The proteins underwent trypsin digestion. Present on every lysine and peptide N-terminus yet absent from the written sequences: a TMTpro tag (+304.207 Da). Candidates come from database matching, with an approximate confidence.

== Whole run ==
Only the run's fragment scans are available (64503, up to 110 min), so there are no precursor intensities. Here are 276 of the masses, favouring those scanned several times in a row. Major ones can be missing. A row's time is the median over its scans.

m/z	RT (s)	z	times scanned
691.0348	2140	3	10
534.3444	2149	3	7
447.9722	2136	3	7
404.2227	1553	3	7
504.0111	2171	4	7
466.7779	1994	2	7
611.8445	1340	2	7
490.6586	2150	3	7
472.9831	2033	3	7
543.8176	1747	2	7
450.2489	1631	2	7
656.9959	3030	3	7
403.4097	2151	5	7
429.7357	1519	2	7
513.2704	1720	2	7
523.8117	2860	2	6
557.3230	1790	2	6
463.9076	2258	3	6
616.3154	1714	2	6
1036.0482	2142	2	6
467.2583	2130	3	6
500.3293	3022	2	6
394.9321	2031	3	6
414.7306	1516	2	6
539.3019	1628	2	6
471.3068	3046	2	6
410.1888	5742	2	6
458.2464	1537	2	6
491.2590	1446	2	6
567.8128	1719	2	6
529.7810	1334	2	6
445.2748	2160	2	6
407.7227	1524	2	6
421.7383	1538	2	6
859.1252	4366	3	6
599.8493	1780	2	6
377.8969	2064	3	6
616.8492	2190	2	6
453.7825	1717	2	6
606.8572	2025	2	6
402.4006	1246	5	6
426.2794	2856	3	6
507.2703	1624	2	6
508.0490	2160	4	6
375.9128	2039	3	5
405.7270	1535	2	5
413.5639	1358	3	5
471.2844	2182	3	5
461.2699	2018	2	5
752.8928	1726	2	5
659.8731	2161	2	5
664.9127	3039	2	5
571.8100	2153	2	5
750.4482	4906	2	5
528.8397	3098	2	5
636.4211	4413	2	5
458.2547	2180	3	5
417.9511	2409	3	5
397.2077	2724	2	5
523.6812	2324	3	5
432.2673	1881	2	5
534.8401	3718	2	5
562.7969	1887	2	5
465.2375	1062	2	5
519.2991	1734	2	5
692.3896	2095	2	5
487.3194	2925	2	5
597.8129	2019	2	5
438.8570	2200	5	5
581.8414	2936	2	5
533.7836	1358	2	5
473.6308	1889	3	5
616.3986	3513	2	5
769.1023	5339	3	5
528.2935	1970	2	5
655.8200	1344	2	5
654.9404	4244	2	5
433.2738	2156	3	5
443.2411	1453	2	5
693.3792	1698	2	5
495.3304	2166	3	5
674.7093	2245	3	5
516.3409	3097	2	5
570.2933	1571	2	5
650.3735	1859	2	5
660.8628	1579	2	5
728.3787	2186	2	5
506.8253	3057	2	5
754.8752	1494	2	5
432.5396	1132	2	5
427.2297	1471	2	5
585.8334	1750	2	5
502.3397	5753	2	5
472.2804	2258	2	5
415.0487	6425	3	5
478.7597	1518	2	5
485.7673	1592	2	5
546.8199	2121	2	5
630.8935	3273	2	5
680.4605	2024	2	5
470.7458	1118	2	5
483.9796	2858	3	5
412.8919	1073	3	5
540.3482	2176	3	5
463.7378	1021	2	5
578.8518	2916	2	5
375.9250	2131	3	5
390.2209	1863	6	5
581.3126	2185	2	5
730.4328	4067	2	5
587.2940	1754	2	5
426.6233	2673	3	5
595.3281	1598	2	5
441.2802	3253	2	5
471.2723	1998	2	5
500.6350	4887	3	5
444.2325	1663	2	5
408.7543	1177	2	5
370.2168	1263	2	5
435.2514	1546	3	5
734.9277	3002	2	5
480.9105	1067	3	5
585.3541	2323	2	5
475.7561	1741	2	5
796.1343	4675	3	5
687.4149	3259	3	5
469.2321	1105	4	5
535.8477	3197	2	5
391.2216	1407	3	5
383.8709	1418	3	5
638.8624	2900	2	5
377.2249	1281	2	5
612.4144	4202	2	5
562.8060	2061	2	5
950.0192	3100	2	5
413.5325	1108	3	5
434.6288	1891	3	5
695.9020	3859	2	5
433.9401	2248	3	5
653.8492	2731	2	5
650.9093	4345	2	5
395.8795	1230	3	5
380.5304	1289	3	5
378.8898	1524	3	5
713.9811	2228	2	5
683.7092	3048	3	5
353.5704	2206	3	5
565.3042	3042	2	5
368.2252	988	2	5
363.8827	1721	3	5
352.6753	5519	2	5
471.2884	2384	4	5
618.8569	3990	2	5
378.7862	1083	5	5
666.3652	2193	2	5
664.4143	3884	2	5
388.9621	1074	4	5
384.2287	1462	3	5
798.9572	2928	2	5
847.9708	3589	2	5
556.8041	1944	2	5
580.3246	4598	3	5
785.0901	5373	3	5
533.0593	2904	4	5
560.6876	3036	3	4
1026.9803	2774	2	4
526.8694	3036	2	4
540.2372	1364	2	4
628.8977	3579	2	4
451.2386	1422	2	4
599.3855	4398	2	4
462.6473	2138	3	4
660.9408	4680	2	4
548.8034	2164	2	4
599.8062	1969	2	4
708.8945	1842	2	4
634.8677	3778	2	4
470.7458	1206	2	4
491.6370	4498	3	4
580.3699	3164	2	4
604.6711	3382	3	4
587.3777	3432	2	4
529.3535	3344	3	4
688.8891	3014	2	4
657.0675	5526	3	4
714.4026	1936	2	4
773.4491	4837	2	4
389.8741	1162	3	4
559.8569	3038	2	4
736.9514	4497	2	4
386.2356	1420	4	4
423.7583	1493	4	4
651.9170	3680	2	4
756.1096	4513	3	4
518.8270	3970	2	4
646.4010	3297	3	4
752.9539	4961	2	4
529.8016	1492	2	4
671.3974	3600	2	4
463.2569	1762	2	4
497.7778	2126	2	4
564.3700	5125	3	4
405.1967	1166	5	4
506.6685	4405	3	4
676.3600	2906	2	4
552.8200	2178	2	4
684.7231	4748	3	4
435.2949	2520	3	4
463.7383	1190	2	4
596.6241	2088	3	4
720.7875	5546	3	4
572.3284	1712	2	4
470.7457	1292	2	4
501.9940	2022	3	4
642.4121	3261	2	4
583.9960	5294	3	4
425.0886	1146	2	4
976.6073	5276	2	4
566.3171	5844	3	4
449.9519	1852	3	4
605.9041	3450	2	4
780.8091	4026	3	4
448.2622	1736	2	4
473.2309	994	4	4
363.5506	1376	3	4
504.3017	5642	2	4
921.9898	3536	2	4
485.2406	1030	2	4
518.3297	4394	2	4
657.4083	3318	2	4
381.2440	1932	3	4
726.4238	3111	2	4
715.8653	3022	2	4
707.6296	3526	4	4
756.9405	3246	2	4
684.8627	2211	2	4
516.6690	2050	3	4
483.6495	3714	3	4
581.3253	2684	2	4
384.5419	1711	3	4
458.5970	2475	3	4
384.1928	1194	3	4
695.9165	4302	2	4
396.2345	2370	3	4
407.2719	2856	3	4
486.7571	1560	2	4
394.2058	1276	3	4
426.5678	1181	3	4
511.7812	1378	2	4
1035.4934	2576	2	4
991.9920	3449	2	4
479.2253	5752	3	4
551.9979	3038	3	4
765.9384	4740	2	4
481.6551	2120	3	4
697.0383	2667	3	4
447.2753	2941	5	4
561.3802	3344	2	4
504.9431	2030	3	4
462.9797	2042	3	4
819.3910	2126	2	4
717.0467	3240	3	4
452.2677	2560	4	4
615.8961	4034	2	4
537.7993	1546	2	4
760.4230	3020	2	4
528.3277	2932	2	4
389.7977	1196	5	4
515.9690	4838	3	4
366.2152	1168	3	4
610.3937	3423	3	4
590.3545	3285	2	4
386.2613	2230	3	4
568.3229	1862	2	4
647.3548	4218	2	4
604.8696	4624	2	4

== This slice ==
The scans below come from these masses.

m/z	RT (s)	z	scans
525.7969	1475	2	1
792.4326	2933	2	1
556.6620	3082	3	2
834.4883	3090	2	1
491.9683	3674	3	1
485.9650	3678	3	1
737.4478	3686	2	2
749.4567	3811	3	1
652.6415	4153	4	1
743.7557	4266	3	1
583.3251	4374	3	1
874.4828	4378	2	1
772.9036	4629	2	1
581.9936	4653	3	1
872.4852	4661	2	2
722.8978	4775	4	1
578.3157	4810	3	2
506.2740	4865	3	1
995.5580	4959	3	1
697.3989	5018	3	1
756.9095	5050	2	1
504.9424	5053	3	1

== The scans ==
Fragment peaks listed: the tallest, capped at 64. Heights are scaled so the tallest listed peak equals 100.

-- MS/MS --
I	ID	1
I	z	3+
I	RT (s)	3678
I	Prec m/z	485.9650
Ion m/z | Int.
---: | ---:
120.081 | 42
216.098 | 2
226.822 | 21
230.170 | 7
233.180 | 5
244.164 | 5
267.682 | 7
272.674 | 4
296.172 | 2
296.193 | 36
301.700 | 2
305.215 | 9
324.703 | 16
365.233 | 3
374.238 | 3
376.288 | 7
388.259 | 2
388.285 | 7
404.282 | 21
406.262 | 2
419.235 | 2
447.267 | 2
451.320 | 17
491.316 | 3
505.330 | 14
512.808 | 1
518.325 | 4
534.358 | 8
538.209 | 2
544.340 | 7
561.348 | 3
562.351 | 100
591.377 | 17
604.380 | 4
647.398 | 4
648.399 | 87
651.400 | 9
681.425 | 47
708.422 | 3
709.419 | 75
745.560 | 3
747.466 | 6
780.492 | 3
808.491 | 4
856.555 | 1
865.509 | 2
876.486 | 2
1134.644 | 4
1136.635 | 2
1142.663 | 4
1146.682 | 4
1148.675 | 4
Best match: VTGFVGGT[Dehydrated]K
Match confidence: 90%
Marked peaks: 120.081 Imm-F; 267.682 y2^2+; 296.193 y3^2+; 305.215 whole tag; 324.703 y4^2+; 365.233 y5-H2O^2+; 374.238 y5^2+; 376.288 a1; 404.282 b1; 451.320 y1; 505.330 b2; 534.358 y2; 544.340 b3-H2O; 562.351 b3; 591.377 y3; 648.399 y4; 681.425 a4; 709.419 b4; 747.466 y5; 780.492 a5; 808.491 b5; 865.509 b6

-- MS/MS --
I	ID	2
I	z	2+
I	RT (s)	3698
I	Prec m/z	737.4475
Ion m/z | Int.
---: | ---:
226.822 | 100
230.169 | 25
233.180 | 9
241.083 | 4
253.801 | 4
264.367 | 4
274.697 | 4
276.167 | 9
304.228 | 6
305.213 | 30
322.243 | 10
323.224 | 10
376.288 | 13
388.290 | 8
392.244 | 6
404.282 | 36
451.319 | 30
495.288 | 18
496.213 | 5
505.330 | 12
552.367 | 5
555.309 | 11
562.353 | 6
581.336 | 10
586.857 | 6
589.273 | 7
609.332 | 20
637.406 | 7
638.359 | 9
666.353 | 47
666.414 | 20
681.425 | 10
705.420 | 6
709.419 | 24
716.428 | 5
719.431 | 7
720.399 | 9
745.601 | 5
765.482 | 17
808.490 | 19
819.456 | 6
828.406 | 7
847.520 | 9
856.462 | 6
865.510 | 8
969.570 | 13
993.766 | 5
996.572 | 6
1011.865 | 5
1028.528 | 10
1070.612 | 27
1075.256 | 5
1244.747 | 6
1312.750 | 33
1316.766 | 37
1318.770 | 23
Relative to scan 1, the neutral mass is about 18.01 Da heavier. Recurring here: scan 1's b1, b2, b3, b4, b5, b6 and y1. Shifted by that mass: that scan's y2 to 552.367, y4 to 666.414, y5 to 765.482.
Best match: VTGFVGGTK
Match confidence: 99%
Marked peaks: 305.213 whole tag; 376.288 a1; 404.282 b1; 451.319 y1; 505.330 b2; 552.367 y2; 562.353 b3; 666.414 y4; 681.425 a4; 709.419 b4; 765.482 y5; 808.490 b5; 865.510 b6; 969.570 y7; 1070.612 y8

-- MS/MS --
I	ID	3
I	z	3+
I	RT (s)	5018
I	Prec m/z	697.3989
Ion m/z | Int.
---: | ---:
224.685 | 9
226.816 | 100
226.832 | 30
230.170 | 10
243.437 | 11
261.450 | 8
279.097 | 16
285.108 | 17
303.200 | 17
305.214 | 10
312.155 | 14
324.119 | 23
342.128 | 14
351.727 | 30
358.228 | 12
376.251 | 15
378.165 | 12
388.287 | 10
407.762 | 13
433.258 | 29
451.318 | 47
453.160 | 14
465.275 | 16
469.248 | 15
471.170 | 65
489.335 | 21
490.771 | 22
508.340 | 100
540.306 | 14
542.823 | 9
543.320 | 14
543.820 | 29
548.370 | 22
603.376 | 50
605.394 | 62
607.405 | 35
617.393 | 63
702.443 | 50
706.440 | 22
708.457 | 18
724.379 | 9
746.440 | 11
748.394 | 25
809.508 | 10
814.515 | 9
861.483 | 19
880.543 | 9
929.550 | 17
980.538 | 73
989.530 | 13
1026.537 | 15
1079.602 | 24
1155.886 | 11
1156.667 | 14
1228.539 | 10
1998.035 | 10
Best match: GLQVYDVMATTVGK
Match confidence: 99%
Marked peaks: 305.214 whole tag; 378.165 internal VYD; 451.318 y1; 508.340 y2; 603.376 b3; 607.405 y3; 702.443 b4; 708.457 y4; 809.508 y5; 880.543 y6; 980.538 b6; 1079.602 b7

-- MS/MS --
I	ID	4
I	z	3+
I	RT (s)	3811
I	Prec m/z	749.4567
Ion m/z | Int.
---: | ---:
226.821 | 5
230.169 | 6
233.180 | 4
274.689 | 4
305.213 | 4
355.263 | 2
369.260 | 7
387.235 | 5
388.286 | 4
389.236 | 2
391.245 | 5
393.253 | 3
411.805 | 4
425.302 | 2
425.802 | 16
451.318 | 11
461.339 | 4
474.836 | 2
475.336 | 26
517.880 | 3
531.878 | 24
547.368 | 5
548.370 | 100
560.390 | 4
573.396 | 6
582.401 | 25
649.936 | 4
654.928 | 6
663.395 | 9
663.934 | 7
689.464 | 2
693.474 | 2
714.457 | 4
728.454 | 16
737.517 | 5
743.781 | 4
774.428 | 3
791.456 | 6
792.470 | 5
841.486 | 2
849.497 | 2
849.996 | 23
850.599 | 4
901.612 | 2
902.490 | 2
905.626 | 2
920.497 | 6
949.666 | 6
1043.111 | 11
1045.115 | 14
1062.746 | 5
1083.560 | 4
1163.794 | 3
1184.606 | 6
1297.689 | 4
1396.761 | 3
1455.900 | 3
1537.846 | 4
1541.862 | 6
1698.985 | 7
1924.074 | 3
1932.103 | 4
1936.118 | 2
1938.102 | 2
Best match: KIVLTYEQDPK
Match confidence: 99%
Marked peaks: 274.689 y2^2+; 305.213 whole tag; 369.260 b1^2+; 425.802 b2^2+; 451.318 y1; 475.336 b3^2+; 531.878 b4^2+; 548.370 y2; 573.396 b5-H2O^2+; 582.401 b5^2+; 654.928 b6-H2O^2+; 663.395 y3; 663.934 b6^2+; 728.454 b7^2+; 737.517 b1; 743.781 precursor-NH3^3+; 774.428 y4-NH3; 791.456 y4; 841.486 b9-NH3^2+; 849.996 b9^2+; 850.599 b2; 902.490 y5-H2O; 920.497 y5; 949.666 b3; 1062.746 b4; 1083.560 y6; 1163.794 b5; 1184.606 y7; 1297.689 y8; 1396.761 y9; 1455.900 b7; 1698.985 b9

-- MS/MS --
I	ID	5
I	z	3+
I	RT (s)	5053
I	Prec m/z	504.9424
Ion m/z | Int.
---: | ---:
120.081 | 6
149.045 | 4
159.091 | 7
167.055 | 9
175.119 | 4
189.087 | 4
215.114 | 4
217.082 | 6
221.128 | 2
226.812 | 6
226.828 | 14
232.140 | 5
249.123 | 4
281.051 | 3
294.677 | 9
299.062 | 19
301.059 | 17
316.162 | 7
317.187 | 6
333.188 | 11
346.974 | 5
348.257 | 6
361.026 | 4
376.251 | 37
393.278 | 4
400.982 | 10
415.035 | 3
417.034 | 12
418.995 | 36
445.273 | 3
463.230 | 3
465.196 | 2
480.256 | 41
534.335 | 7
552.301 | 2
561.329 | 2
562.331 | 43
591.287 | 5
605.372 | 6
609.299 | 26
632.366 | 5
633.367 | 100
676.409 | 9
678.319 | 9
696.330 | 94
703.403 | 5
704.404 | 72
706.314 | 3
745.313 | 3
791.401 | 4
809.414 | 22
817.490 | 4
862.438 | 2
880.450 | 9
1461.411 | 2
Best match: AWAALSEFTGR
Match confidence: 99%
Marked peaks: 120.081 Imm-F; 159.091 Imm-W; 175.119 y1; 189.087 internal SE-CO; 215.114 y2-NH3; 217.082 internal SE; 221.128 internal FT-CO; 232.140 y2; 249.123 internal FT; 316.162 y3-NH3; 333.188 y3; 348.257 a1; 376.251 b1; 463.230 y4-NH3; 465.196 internal SEFT; 480.256 y4; 534.335 a2; 562.331 b2; 591.287 y5-H2O; 605.372 a3; 609.299 y5; 633.367 b3; 676.409 a4; 678.319 y6-H2O; 696.330 y6; 704.404 b4; 791.401 y7-H2O; 809.414 y7; 817.490 b5; 862.438 y8-H2O; 880.450 y8

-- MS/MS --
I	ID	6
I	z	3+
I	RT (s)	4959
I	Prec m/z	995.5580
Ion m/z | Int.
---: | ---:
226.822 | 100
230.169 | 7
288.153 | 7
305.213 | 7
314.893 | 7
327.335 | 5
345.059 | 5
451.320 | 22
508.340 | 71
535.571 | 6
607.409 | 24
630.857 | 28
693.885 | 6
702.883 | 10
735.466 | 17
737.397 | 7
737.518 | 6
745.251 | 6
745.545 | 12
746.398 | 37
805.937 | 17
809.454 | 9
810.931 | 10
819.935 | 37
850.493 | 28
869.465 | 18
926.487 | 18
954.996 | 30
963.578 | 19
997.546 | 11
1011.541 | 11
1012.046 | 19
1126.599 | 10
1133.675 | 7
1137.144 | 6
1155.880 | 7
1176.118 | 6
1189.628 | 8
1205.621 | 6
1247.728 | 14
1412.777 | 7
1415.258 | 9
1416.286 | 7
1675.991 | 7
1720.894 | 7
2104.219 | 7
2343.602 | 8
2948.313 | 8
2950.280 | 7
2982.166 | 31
Best match: KYGTSDSGSFVNGLLDQVGK
Match confidence: 99%
Marked peaks: 305.213 whole tag; 451.320 y1; 508.340 y2; 607.409 y3; 630.857 b6^2+; 693.885 b8-H2O^2+; 702.883 b8^2+; 735.466 y4; 737.397 b9-H2O^2+; 737.518 b1; 746.398 b9^2+; 810.931 b10-H2O^2+; 819.935 b10^2+; 850.493 y5; 869.465 b11^2+; 926.487 b12^2+; 954.996 b13^2+; 963.578 y6; 1011.541 b14^2+; 1012.046 b14^2+ M+1; 1133.675 y8; 1189.628 b17^2+; 1247.728 y9; 1720.894 b11-NH3

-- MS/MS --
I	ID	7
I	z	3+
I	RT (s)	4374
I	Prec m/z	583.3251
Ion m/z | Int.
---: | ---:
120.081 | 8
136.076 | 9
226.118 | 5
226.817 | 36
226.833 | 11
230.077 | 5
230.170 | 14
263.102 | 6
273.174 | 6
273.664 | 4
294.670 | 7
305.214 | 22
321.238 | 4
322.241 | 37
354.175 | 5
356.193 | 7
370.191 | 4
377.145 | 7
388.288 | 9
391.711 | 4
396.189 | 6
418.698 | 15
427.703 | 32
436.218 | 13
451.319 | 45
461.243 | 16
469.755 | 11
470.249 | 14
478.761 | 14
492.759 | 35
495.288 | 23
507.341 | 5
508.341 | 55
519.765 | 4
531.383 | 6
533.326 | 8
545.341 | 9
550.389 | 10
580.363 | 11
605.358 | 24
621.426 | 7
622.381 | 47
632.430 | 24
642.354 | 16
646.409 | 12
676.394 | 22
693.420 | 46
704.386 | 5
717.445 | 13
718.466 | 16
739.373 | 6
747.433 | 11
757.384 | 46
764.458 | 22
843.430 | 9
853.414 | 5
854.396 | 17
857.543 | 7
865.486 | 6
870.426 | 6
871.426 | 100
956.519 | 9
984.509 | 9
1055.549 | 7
Best match: W[Trp->Kynurenin]FDNLAANGK
Match confidence: 90%
Marked peaks: 120.081 Imm-F; 230.077 internal DN; 263.102 internal FD; 305.214 whole tag; 377.145 internal FDN; 451.319 y1; 495.288 b1; 508.341 y2; 605.358 y3-NH3; 622.381 y3; 642.354 b2; 676.394 y4-NH3; 693.420 y4; 739.373 b3-H2O; 747.433 y5-NH3; 757.384 b3; 764.458 y5; 843.430 a4; 853.414 b4-H2O; 854.396 b4-NH3; 871.426 b4; 956.519 a5; 984.509 b5; 1055.549 b6

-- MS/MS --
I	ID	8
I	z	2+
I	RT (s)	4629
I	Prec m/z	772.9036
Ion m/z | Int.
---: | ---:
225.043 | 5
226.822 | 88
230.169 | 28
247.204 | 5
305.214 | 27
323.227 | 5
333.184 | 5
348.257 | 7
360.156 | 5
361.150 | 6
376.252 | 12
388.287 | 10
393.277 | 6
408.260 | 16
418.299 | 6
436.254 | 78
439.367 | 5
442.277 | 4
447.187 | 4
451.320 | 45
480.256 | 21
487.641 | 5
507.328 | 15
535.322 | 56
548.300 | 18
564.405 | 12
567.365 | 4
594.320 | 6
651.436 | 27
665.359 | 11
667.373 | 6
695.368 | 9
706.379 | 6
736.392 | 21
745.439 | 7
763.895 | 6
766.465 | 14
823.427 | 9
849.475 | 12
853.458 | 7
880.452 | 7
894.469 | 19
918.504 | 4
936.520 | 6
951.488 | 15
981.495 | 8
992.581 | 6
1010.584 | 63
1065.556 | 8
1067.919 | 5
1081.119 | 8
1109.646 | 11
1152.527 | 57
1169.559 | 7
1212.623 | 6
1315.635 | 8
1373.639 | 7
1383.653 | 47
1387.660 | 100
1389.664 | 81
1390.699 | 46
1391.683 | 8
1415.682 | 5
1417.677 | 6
Against scan 5, this peptide measures about 31.99 Da heavier. Recurring here: that scan's b1, y4 and y8. Moved by the same mass: scan 5's b2 to 594.320, b3 to 665.359, b4 to 736.392, b5 to 849.475.
Best match: AW[Dioxidation]AALSEFTGR
Match confidence: 90%
Marked peaks: 305.214 whole tag; 348.257 a1; 376.252 b1; 480.256 y4; 594.320 b2; 665.359 b3; 736.392 b4; 763.895 precursor-H2O^2+; 849.475 b5; 880.452 y8; 918.504 b6-H2O; 936.520 b6; 951.488 y9; 1065.556 b7; 1152.527 y10-NH3; 1169.559 y10; 1212.623 b8

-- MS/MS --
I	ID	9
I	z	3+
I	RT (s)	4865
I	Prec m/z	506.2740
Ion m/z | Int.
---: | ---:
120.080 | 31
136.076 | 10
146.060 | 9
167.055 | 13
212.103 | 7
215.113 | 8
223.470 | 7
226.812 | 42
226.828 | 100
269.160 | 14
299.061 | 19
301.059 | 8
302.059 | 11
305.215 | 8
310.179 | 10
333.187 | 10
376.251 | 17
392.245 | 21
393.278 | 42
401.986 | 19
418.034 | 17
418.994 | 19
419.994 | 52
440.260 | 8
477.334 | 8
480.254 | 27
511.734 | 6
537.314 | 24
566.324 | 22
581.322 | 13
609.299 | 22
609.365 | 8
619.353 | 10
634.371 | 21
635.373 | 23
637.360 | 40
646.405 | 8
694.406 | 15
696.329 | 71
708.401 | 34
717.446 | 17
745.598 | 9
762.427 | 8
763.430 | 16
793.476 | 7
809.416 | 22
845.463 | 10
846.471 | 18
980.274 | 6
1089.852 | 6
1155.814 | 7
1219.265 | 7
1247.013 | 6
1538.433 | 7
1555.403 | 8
Against scan 5, this peptide measures about 3.99 Da heavier. Recurring here: scan 5's b1, y3, y4, y5, y6 and y7. Moved by the same mass: that scan's b2 to 566.324, b3 to 637.360, b4 to 708.401.
Best match: AW[Trp->Kynurenin]AALSEFTGR
Match confidence: 90%
Marked peaks: 120.080 Imm-F; 215.113 y2-NH3; 305.215 whole tag; 333.187 y3; 376.251 b1; 480.254 y4; 566.324 b2; 609.299 y5; 609.365 a3; 619.353 b3-H2O; 637.360 b3; 696.329 y6; 708.401 b4; 809.416 y7

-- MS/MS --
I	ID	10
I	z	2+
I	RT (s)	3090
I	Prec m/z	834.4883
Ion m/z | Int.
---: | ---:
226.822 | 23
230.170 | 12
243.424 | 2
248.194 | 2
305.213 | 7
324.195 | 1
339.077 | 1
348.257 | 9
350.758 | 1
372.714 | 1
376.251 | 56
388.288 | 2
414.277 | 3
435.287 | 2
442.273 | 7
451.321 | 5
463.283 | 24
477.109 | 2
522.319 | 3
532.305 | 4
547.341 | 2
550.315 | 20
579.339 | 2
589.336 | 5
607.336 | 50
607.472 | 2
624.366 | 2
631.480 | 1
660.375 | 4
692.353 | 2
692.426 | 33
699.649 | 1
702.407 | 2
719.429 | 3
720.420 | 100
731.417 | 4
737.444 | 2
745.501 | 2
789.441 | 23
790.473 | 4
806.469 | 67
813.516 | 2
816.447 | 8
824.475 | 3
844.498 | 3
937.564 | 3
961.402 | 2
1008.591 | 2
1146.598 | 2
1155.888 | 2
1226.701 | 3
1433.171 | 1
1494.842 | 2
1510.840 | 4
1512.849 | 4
Best match: HFAALSTNAK
Match confidence: 99%
Marked peaks: 305.213 whole tag; 414.277 a1; 442.273 b1; 451.321 y1; 589.336 b2; 660.375 b3; 719.429 y4-H2O; 720.420 y4-NH3; 731.417 b4; 737.444 y4; 806.469 y5-H2O; 824.475 y5; 844.498 b5; 937.564 y6; 1008.591 y7; 1226.701 y9

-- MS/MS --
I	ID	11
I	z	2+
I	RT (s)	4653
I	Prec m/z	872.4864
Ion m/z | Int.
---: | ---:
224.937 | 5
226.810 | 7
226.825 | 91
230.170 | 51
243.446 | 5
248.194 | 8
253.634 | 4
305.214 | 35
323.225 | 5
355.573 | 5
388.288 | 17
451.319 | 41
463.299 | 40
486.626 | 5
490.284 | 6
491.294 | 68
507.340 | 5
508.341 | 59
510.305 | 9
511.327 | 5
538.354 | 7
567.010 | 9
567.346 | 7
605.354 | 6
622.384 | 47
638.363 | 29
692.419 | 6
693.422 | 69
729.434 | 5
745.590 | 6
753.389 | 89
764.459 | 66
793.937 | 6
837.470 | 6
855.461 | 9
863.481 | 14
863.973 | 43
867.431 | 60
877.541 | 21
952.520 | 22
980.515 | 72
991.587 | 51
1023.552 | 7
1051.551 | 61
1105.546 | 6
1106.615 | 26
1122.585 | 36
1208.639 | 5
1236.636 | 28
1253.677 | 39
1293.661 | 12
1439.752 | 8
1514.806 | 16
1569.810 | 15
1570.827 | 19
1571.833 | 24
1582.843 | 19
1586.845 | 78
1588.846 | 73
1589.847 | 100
Relative to scan 7, the neutral mass is about 4.00 Da lighter. The peaks in common include scan 7's y1, y2, y3, y4 and y5. Moved by the same mass: scan 7's b1 to 491.294, b2 to 638.363, b3 to 753.389, b4 to 867.431, b5 to 980.515.
Best match: WFDNLAANGK
Match confidence: 99%
Marked peaks: 305.214 whole tag; 451.319 y1; 463.299 a1; 491.294 b1; 508.341 y2; 605.354 y3-NH3; 622.384 y3; 638.363 b2; 693.422 y4; 753.389 b3; 764.459 y5; 863.481 precursor-H2O^2+; 863.973 precursor-NH3^2+; 867.431 b4; 877.541 y6; 952.520 a5; 980.515 b5; 991.587 y7; 1023.552 a6; 1051.551 b6; 1106.615 y8; 1122.585 b7; 1208.639 a8; 1236.636 b8; 1253.677 y9; 1293.661 b9

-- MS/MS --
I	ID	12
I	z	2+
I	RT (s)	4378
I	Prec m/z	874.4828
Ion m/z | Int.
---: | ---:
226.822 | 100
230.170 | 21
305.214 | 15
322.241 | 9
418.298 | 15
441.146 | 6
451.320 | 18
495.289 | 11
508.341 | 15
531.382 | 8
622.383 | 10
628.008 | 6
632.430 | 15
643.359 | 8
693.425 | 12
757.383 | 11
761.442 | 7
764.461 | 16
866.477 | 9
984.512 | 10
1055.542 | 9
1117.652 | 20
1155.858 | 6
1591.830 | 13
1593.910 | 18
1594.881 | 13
Same neutral mass as scan 7, in a different charge state and at about the same time. The peaks in common include scan 7's b3, b5, b6, y1, y2, y3, y4 and y5.
Best match: W[Trp->Kynurenin]FDNLAANGK
Match confidence: 90%
Marked peaks: 305.214 whole tag; 451.320 y1; 495.289 b1; 508.341 y2; 622.383 y3; 693.425 y4; 757.383 b3; 764.461 y5; 984.512 b5; 1055.542 b6

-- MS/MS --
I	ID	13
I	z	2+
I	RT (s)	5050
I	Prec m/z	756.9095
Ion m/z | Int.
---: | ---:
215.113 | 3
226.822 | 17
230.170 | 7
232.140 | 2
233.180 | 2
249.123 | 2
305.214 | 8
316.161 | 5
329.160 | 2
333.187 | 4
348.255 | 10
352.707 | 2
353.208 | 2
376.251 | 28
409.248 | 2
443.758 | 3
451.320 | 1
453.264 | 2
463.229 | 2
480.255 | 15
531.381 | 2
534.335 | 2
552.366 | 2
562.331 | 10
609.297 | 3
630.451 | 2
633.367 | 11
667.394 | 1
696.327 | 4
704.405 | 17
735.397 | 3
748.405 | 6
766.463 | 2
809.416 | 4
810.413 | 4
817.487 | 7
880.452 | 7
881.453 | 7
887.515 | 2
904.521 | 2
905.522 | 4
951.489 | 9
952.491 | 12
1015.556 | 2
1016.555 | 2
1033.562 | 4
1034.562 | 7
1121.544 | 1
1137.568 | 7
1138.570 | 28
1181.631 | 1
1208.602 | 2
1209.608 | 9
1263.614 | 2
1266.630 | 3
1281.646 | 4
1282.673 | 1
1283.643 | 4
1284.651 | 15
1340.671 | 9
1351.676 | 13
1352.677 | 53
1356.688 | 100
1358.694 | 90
The same neutral mass as scan 5, at another charge and at about the same time. Recurring here: that scan's b5, y2, y3, y4, y5, y6, y7 and y8.
Best match: AWAALSEFTGR
Match confidence: 99%
Marked peaks: 215.113 y2-NH3; 232.140 y2; 305.214 whole tag; 316.161 y3-NH3; 329.160 internal WAA; 333.187 y3; 348.255 a1; 376.251 b1; 463.229 y4-NH3; 480.255 y4; 534.335 a2; 562.331 b2; 609.297 y5; 633.367 b3; 696.327 y6; 704.405 b4; 809.416 y7; 810.413 y7 M+1; 817.487 b5; 880.452 y8; 881.453 y8 M+1; 904.521 b6; 951.489 y9; 1015.556 b7-H2O; 1016.555 b7-H2O M+1; 1033.562 b7; 1137.568 y10

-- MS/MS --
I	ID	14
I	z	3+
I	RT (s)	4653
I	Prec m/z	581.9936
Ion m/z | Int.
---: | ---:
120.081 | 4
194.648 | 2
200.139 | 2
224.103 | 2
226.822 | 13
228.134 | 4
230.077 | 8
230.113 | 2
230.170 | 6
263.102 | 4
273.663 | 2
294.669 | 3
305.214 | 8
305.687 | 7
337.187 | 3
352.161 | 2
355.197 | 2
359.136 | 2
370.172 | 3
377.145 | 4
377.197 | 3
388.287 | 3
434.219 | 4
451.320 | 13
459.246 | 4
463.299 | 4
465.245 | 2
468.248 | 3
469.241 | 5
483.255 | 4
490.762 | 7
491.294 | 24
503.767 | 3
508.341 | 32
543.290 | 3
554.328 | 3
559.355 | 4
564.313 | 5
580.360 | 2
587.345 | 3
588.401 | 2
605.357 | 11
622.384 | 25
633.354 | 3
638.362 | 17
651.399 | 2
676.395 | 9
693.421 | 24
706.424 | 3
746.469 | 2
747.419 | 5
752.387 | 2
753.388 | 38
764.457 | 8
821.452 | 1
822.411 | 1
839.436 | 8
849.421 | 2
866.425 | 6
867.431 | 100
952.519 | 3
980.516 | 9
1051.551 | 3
Same neutral mass as scan 11, in a different charge state and at about the same time. Shared peaks include that scan's b4, b5, b6, y1, y2, y3, y4 and y5.
Best match: WFDNLAANGK
Match confidence: 99%
Marked peaks: 120.081 Imm-F; 200.139 internal NL-CO; 228.134 internal NL; 230.077 internal DN; 263.102 internal FD; 305.214 whole tag; 377.145 internal FDN; 451.320 y1; 463.299 a1; 491.294 b1; 508.341 y2; 605.357 y3-NH3; 622.384 y3; 638.362 b2; 676.395 y4-NH3; 693.421 y4; 753.388 b3; 764.457 y5; 839.436 a4; 849.421 b4-H2O; 867.431 b4; 952.519 a5; 980.516 b5; 1051.551 b6

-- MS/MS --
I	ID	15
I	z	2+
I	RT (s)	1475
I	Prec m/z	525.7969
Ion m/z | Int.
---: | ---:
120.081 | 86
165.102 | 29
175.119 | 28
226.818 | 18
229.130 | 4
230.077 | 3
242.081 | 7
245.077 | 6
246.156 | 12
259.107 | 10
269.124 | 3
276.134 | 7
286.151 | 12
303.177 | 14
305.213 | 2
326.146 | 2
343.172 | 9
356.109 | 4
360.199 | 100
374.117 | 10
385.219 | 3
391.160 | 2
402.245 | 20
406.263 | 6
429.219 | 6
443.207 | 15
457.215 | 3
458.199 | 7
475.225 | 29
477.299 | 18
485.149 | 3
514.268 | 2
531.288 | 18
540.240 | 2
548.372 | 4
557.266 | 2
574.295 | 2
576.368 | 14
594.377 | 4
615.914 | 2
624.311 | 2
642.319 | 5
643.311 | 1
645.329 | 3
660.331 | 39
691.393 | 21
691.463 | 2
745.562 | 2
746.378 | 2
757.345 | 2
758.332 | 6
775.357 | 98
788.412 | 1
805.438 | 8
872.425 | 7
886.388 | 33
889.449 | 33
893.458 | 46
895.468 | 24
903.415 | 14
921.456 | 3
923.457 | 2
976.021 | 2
Best match: TAVN[Deamidated]NAR
Match confidence: 99%
Marked peaks: 175.119 y1; 229.130 y2-NH3; 246.156 y2; 305.213 whole tag; 343.172 y3-NH3; 360.199 y3; 406.263 b1; 457.215 y4-H2O; 458.199 y4-NH3; 475.225 y4; 477.299 b2; 548.372 a3; 557.266 y5-NH3; 574.295 y5; 576.368 b3; 645.329 y6; 691.393 b4; 788.412 b5-NH3; 805.438 b5

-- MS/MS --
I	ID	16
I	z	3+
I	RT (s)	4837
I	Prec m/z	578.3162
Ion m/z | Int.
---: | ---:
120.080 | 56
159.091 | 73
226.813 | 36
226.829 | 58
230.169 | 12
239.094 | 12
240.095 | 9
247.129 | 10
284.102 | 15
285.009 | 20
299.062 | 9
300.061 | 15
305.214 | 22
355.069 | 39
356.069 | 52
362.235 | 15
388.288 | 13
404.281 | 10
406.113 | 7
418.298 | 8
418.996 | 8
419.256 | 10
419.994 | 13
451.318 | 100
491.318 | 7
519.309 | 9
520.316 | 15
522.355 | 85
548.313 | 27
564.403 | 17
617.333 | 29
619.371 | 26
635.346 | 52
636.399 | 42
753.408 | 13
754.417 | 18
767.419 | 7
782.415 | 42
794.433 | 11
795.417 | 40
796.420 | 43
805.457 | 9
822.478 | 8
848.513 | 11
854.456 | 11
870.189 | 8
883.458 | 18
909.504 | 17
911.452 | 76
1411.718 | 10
Best match: GWSFEWNAK
Match confidence: 99%
Marked peaks: 120.080 Imm-F; 159.091 Imm-W; 305.214 whole tag; 362.235 b1; 451.318 y1; 520.316 a2; 522.355 y2; 548.313 b2; 617.333 b3-H2O; 619.371 y3-NH3; 635.346 b3; 636.399 y3; 754.417 a4; 782.415 b4; 805.457 y4-NH3; 822.478 y4; 883.458 a5; 911.452 b5

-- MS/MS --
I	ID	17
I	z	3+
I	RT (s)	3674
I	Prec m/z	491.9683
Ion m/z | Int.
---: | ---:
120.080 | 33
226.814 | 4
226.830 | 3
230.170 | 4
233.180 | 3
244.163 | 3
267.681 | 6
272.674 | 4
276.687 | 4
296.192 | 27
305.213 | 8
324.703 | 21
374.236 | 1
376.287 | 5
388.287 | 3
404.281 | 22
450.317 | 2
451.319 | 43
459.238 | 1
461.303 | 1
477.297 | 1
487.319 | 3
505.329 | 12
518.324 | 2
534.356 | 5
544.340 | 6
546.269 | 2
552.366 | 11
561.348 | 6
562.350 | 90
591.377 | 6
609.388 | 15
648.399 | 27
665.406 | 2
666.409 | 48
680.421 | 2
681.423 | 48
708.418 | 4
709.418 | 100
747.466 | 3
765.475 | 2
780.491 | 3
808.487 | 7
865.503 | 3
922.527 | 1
Same neutral mass as scan 2, at another charge and at about the same time. Shared peaks include scan 2's b3, b4, b5, b6, y1, y2, y4 and y5.
Best match: VTGFVGGTK
Match confidence: 99%
Marked peaks: 120.080 Imm-F; 267.681 y2-H2O^2+; 276.687 y2^2+; 296.192 y3-H2O^2+; 305.213 whole tag; 324.703 y4-H2O^2+; 374.236 y5-H2O^2+; 376.287 a1; 404.281 b1; 451.319 y1; 487.319 b2-H2O; 505.329 b2; 534.356 a3; 544.340 b3-H2O; 552.366 y2; 562.350 b3; 591.377 y3-H2O; 609.388 y3; 648.399 y4-H2O; 666.409 y4; 681.423 a4; 709.418 b4; 747.466 y5-H2O; 765.475 y5; 780.491 a5; 808.487 b5; 865.503 b6; 922.527 b7

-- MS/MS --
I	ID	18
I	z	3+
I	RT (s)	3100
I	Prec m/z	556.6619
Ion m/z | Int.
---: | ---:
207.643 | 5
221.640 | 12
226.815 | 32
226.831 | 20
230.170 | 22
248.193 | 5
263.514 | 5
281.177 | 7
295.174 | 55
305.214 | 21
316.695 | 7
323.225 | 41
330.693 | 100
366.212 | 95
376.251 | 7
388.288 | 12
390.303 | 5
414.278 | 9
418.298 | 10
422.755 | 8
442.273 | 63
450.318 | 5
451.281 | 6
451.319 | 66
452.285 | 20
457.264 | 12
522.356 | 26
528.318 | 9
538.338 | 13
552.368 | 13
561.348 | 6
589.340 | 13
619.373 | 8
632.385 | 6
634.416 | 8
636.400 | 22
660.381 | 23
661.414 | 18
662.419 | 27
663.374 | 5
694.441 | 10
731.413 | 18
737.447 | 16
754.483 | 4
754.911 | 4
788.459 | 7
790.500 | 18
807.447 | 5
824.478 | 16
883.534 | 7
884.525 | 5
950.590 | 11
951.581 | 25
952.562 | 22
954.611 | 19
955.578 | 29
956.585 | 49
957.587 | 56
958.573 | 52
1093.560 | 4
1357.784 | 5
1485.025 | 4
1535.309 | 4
Same neutral mass as scan 10, at another charge and at about the same time. Recurring here: that scan's b1, b2, b3, b4, y1, y4 and y5.
Best match: HFAALSTNAK
Match confidence: 99%
Marked peaks: 221.640 b1^2+; 295.174 b2^2+; 305.214 whole tag; 330.693 b3^2+; 366.212 b4^2+; 414.278 a1; 422.755 b5^2+; 442.273 b1; 451.319 y1; 457.264 b6-H2O^2+; 522.356 y2; 561.348 a2; 589.340 b2; 619.373 y3-NH3; 632.385 a3; 636.400 y3; 660.381 b3; 731.413 b4; 737.447 y4; 807.447 y5-NH3; 824.478 y5

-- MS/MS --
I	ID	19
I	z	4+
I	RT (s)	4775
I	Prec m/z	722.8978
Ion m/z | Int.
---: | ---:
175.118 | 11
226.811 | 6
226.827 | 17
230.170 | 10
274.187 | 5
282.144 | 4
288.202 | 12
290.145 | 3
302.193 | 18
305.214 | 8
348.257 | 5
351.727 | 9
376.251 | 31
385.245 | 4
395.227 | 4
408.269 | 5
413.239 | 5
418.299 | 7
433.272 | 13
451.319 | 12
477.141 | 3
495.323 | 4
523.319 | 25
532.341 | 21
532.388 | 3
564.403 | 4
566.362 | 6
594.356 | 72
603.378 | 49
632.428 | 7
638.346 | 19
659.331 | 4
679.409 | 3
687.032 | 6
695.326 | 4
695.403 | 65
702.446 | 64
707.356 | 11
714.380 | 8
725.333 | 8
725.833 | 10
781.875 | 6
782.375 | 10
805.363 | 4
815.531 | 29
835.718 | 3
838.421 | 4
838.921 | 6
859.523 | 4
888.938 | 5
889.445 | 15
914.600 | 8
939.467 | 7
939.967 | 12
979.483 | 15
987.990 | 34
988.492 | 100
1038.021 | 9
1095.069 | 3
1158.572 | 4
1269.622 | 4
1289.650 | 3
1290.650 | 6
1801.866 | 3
Best match: QVAVLVPTTLLAQQHYDNFRDR
Match confidence: 99%
Marked peaks: 175.118 y1; 290.145 y2; 305.214 whole tag; 413.239 internal PTTL; 433.272 b1; 532.341 b2; 603.378 b3; 702.446 b4; 707.356 y5; 725.333 y11^2+; 725.833 y11^2+ M+1; 781.875 y12^2+; 782.375 y12^2+ M+1; 805.363 y6-NH3; 815.531 b5; 838.421 y13^2+; 838.921 y13^2+ M+1; 888.938 y14^2+; 914.600 b6; 939.467 y15^2+; 939.967 y15^2+ M+1; 979.483 y16-NH3^2+; 987.990 y16^2+

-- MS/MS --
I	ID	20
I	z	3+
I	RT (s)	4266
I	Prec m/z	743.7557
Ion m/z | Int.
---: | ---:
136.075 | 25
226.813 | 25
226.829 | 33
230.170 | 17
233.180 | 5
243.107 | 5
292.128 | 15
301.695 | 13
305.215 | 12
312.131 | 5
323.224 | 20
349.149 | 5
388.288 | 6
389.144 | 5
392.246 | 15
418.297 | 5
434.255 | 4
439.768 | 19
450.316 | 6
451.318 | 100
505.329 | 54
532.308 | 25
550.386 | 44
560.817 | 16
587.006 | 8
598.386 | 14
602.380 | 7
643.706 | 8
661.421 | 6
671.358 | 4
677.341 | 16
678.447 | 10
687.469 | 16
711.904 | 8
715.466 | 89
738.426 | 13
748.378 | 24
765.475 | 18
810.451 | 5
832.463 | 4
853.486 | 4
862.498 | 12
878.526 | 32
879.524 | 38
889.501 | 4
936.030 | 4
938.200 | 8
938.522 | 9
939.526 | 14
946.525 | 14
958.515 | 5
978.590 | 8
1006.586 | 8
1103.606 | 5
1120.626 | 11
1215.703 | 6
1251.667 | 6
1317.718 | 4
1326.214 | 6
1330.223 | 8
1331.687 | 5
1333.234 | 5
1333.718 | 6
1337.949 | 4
Best match: SLPIYQGGMVNSQVK
Match confidence: 50%
Also possible: SLPLYQGGMVNSQVK, 50%
These differ only by I and L, which have the same mass.
Marked peaks (best match): 136.075 Imm-Y; 243.107 internal QGG; 292.128 internal YQ; 305.215 whole tag; 349.149 internal YQG; 392.246 b1; 451.318 y1; 505.329 b2; 550.386 y2; 602.380 b3; 661.421 y3-NH3; 678.447 y3; 687.469 a4; 715.466 b4; 765.475 y4; 862.498 y5-NH3; 878.526 b5; 879.524 y5; 978.590 y6; 1006.586 b6; 1103.606 b8-NH3; 1120.626 b8; 1251.667 b9; 1333.718 b10-NH3

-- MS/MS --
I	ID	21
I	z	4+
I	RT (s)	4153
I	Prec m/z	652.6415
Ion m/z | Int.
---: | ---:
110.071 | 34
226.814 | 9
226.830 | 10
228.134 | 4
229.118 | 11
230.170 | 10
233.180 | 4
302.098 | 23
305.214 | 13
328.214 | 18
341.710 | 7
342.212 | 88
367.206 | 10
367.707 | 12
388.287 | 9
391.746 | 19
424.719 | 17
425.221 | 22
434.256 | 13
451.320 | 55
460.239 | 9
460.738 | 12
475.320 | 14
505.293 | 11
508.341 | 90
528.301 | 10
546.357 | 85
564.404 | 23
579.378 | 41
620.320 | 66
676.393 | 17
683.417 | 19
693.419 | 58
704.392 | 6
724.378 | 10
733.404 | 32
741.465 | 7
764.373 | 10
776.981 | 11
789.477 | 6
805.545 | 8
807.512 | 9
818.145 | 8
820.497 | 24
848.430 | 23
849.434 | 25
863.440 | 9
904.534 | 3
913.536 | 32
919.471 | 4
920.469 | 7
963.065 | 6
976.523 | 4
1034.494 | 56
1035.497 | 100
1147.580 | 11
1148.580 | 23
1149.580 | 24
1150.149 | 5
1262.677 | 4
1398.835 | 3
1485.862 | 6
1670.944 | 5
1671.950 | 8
Best match: VAAHVWSADEKLQLK
Match confidence: 99%
Marked peaks: 110.071 Imm-H; 305.214 whole tag; 342.212 b4^2+; 391.746 b5^2+; 451.320 y1; 475.320 b2; 528.301 b7^2+; 546.357 b3; 564.404 y2; 683.417 b4; 741.465 y7^2+; 776.981 y8^2+; 805.545 y4; 820.497 y9^2+; 904.534 y10-H2O^2+; 913.536 y10^2+; 963.065 y11^2+
Likely also present: EADIDADLINAGK/3 at m/z 651.70, with 505.293 b2; 508.341 y2; 579.378 y3; 620.320 b3; 693.419 y4; 733.404 b4; 848.430 b5; 919.471 b6; 1034.494 b7; 1147.580 b8

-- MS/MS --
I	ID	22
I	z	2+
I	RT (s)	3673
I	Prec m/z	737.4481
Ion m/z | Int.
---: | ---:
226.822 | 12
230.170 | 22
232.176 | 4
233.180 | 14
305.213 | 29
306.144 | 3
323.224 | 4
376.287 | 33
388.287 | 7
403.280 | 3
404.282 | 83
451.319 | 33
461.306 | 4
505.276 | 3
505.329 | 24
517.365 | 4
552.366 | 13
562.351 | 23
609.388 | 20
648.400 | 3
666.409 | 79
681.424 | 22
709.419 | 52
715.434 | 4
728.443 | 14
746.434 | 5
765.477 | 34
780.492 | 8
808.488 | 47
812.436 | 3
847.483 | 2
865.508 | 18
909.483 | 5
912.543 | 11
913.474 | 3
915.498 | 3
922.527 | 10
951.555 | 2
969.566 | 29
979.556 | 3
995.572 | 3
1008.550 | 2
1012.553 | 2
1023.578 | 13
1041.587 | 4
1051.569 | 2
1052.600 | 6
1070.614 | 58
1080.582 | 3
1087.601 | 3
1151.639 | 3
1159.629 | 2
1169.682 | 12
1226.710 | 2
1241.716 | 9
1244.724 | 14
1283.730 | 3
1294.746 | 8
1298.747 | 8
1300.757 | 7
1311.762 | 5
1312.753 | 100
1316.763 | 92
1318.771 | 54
Same precursor as scan 2 and at about the same time. Recurring here: that scan's b5, b6, y1, y2, y4, y5, y7 and y8.
Best match: VTGFVGGTK
Match confidence: 99%
Marked peaks: 305.213 whole tag; 306.144 internal TGF; 376.287 a1; 404.282 b1; 451.319 y1; 505.329 b2; 552.366 y2; 562.351 b3; 609.388 y3; 648.400 y4-H2O; 666.409 y4; 681.424 a4; 709.419 b4; 728.443 precursor-H2O^2+; 765.477 y5; 780.492 a5; 808.488 b5; 865.508 b6; 912.543 y6; 922.527 b7; 951.555 y7-H2O; 969.566 y7; 1023.578 b8; 1052.600 y8-H2O; 1070.614 y8

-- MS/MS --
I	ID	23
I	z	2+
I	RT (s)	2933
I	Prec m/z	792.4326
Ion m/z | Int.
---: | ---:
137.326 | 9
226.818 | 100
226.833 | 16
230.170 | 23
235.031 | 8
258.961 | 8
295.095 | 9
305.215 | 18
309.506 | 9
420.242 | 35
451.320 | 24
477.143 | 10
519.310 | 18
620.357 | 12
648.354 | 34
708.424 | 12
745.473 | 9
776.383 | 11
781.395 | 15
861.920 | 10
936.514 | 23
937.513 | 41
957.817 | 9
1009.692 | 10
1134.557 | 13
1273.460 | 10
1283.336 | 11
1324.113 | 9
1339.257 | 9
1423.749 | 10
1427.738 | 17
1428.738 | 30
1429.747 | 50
Best match: DVEPMQEK
Match confidence: 95%
Marked peaks: 305.215 whole tag; 420.242 b1; 451.320 y1; 519.310 b2; 620.357 a3; 648.354 b3; 708.424 y3; 936.514 y5

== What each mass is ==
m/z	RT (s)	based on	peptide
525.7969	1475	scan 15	TAVN[Deamidated]NAR
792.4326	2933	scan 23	DVEPMQEK
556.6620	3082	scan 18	HFAALSTNAK
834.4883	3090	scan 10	HFAALSTNAK
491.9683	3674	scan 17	VTGFVGGTK
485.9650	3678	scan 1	VTGFVGGT[Dehydrated]K
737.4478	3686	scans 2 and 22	VTGFVGGTK
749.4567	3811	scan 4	KIVLTYEQDPK
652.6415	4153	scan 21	VAAHVWSADEKLQLK
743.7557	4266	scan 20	SLPIYQGGMVNSQVK (I or L uncertain)
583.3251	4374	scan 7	W[Trp->Kynurenin]FDNLAANGK
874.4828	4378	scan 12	W[Trp->Kynurenin]FDNLAANGK
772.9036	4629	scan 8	AW[Dioxidation]AALSEFTGR
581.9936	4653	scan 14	WFDNLAANGK
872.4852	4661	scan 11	WFDNLAANGK
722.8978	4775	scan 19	QVAVLVPTTLLAQQHYDNFRDR
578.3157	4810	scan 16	GWSFEWNAK
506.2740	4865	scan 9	AW[Trp->Kynurenin]AALSEFTGR
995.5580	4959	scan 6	KYGTSDSGSFVNGLLDQVGK
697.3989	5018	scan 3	GLQVYDVMATTVGK
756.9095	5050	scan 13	AWAALSEFTGR
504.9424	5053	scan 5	AWAALSEFTGR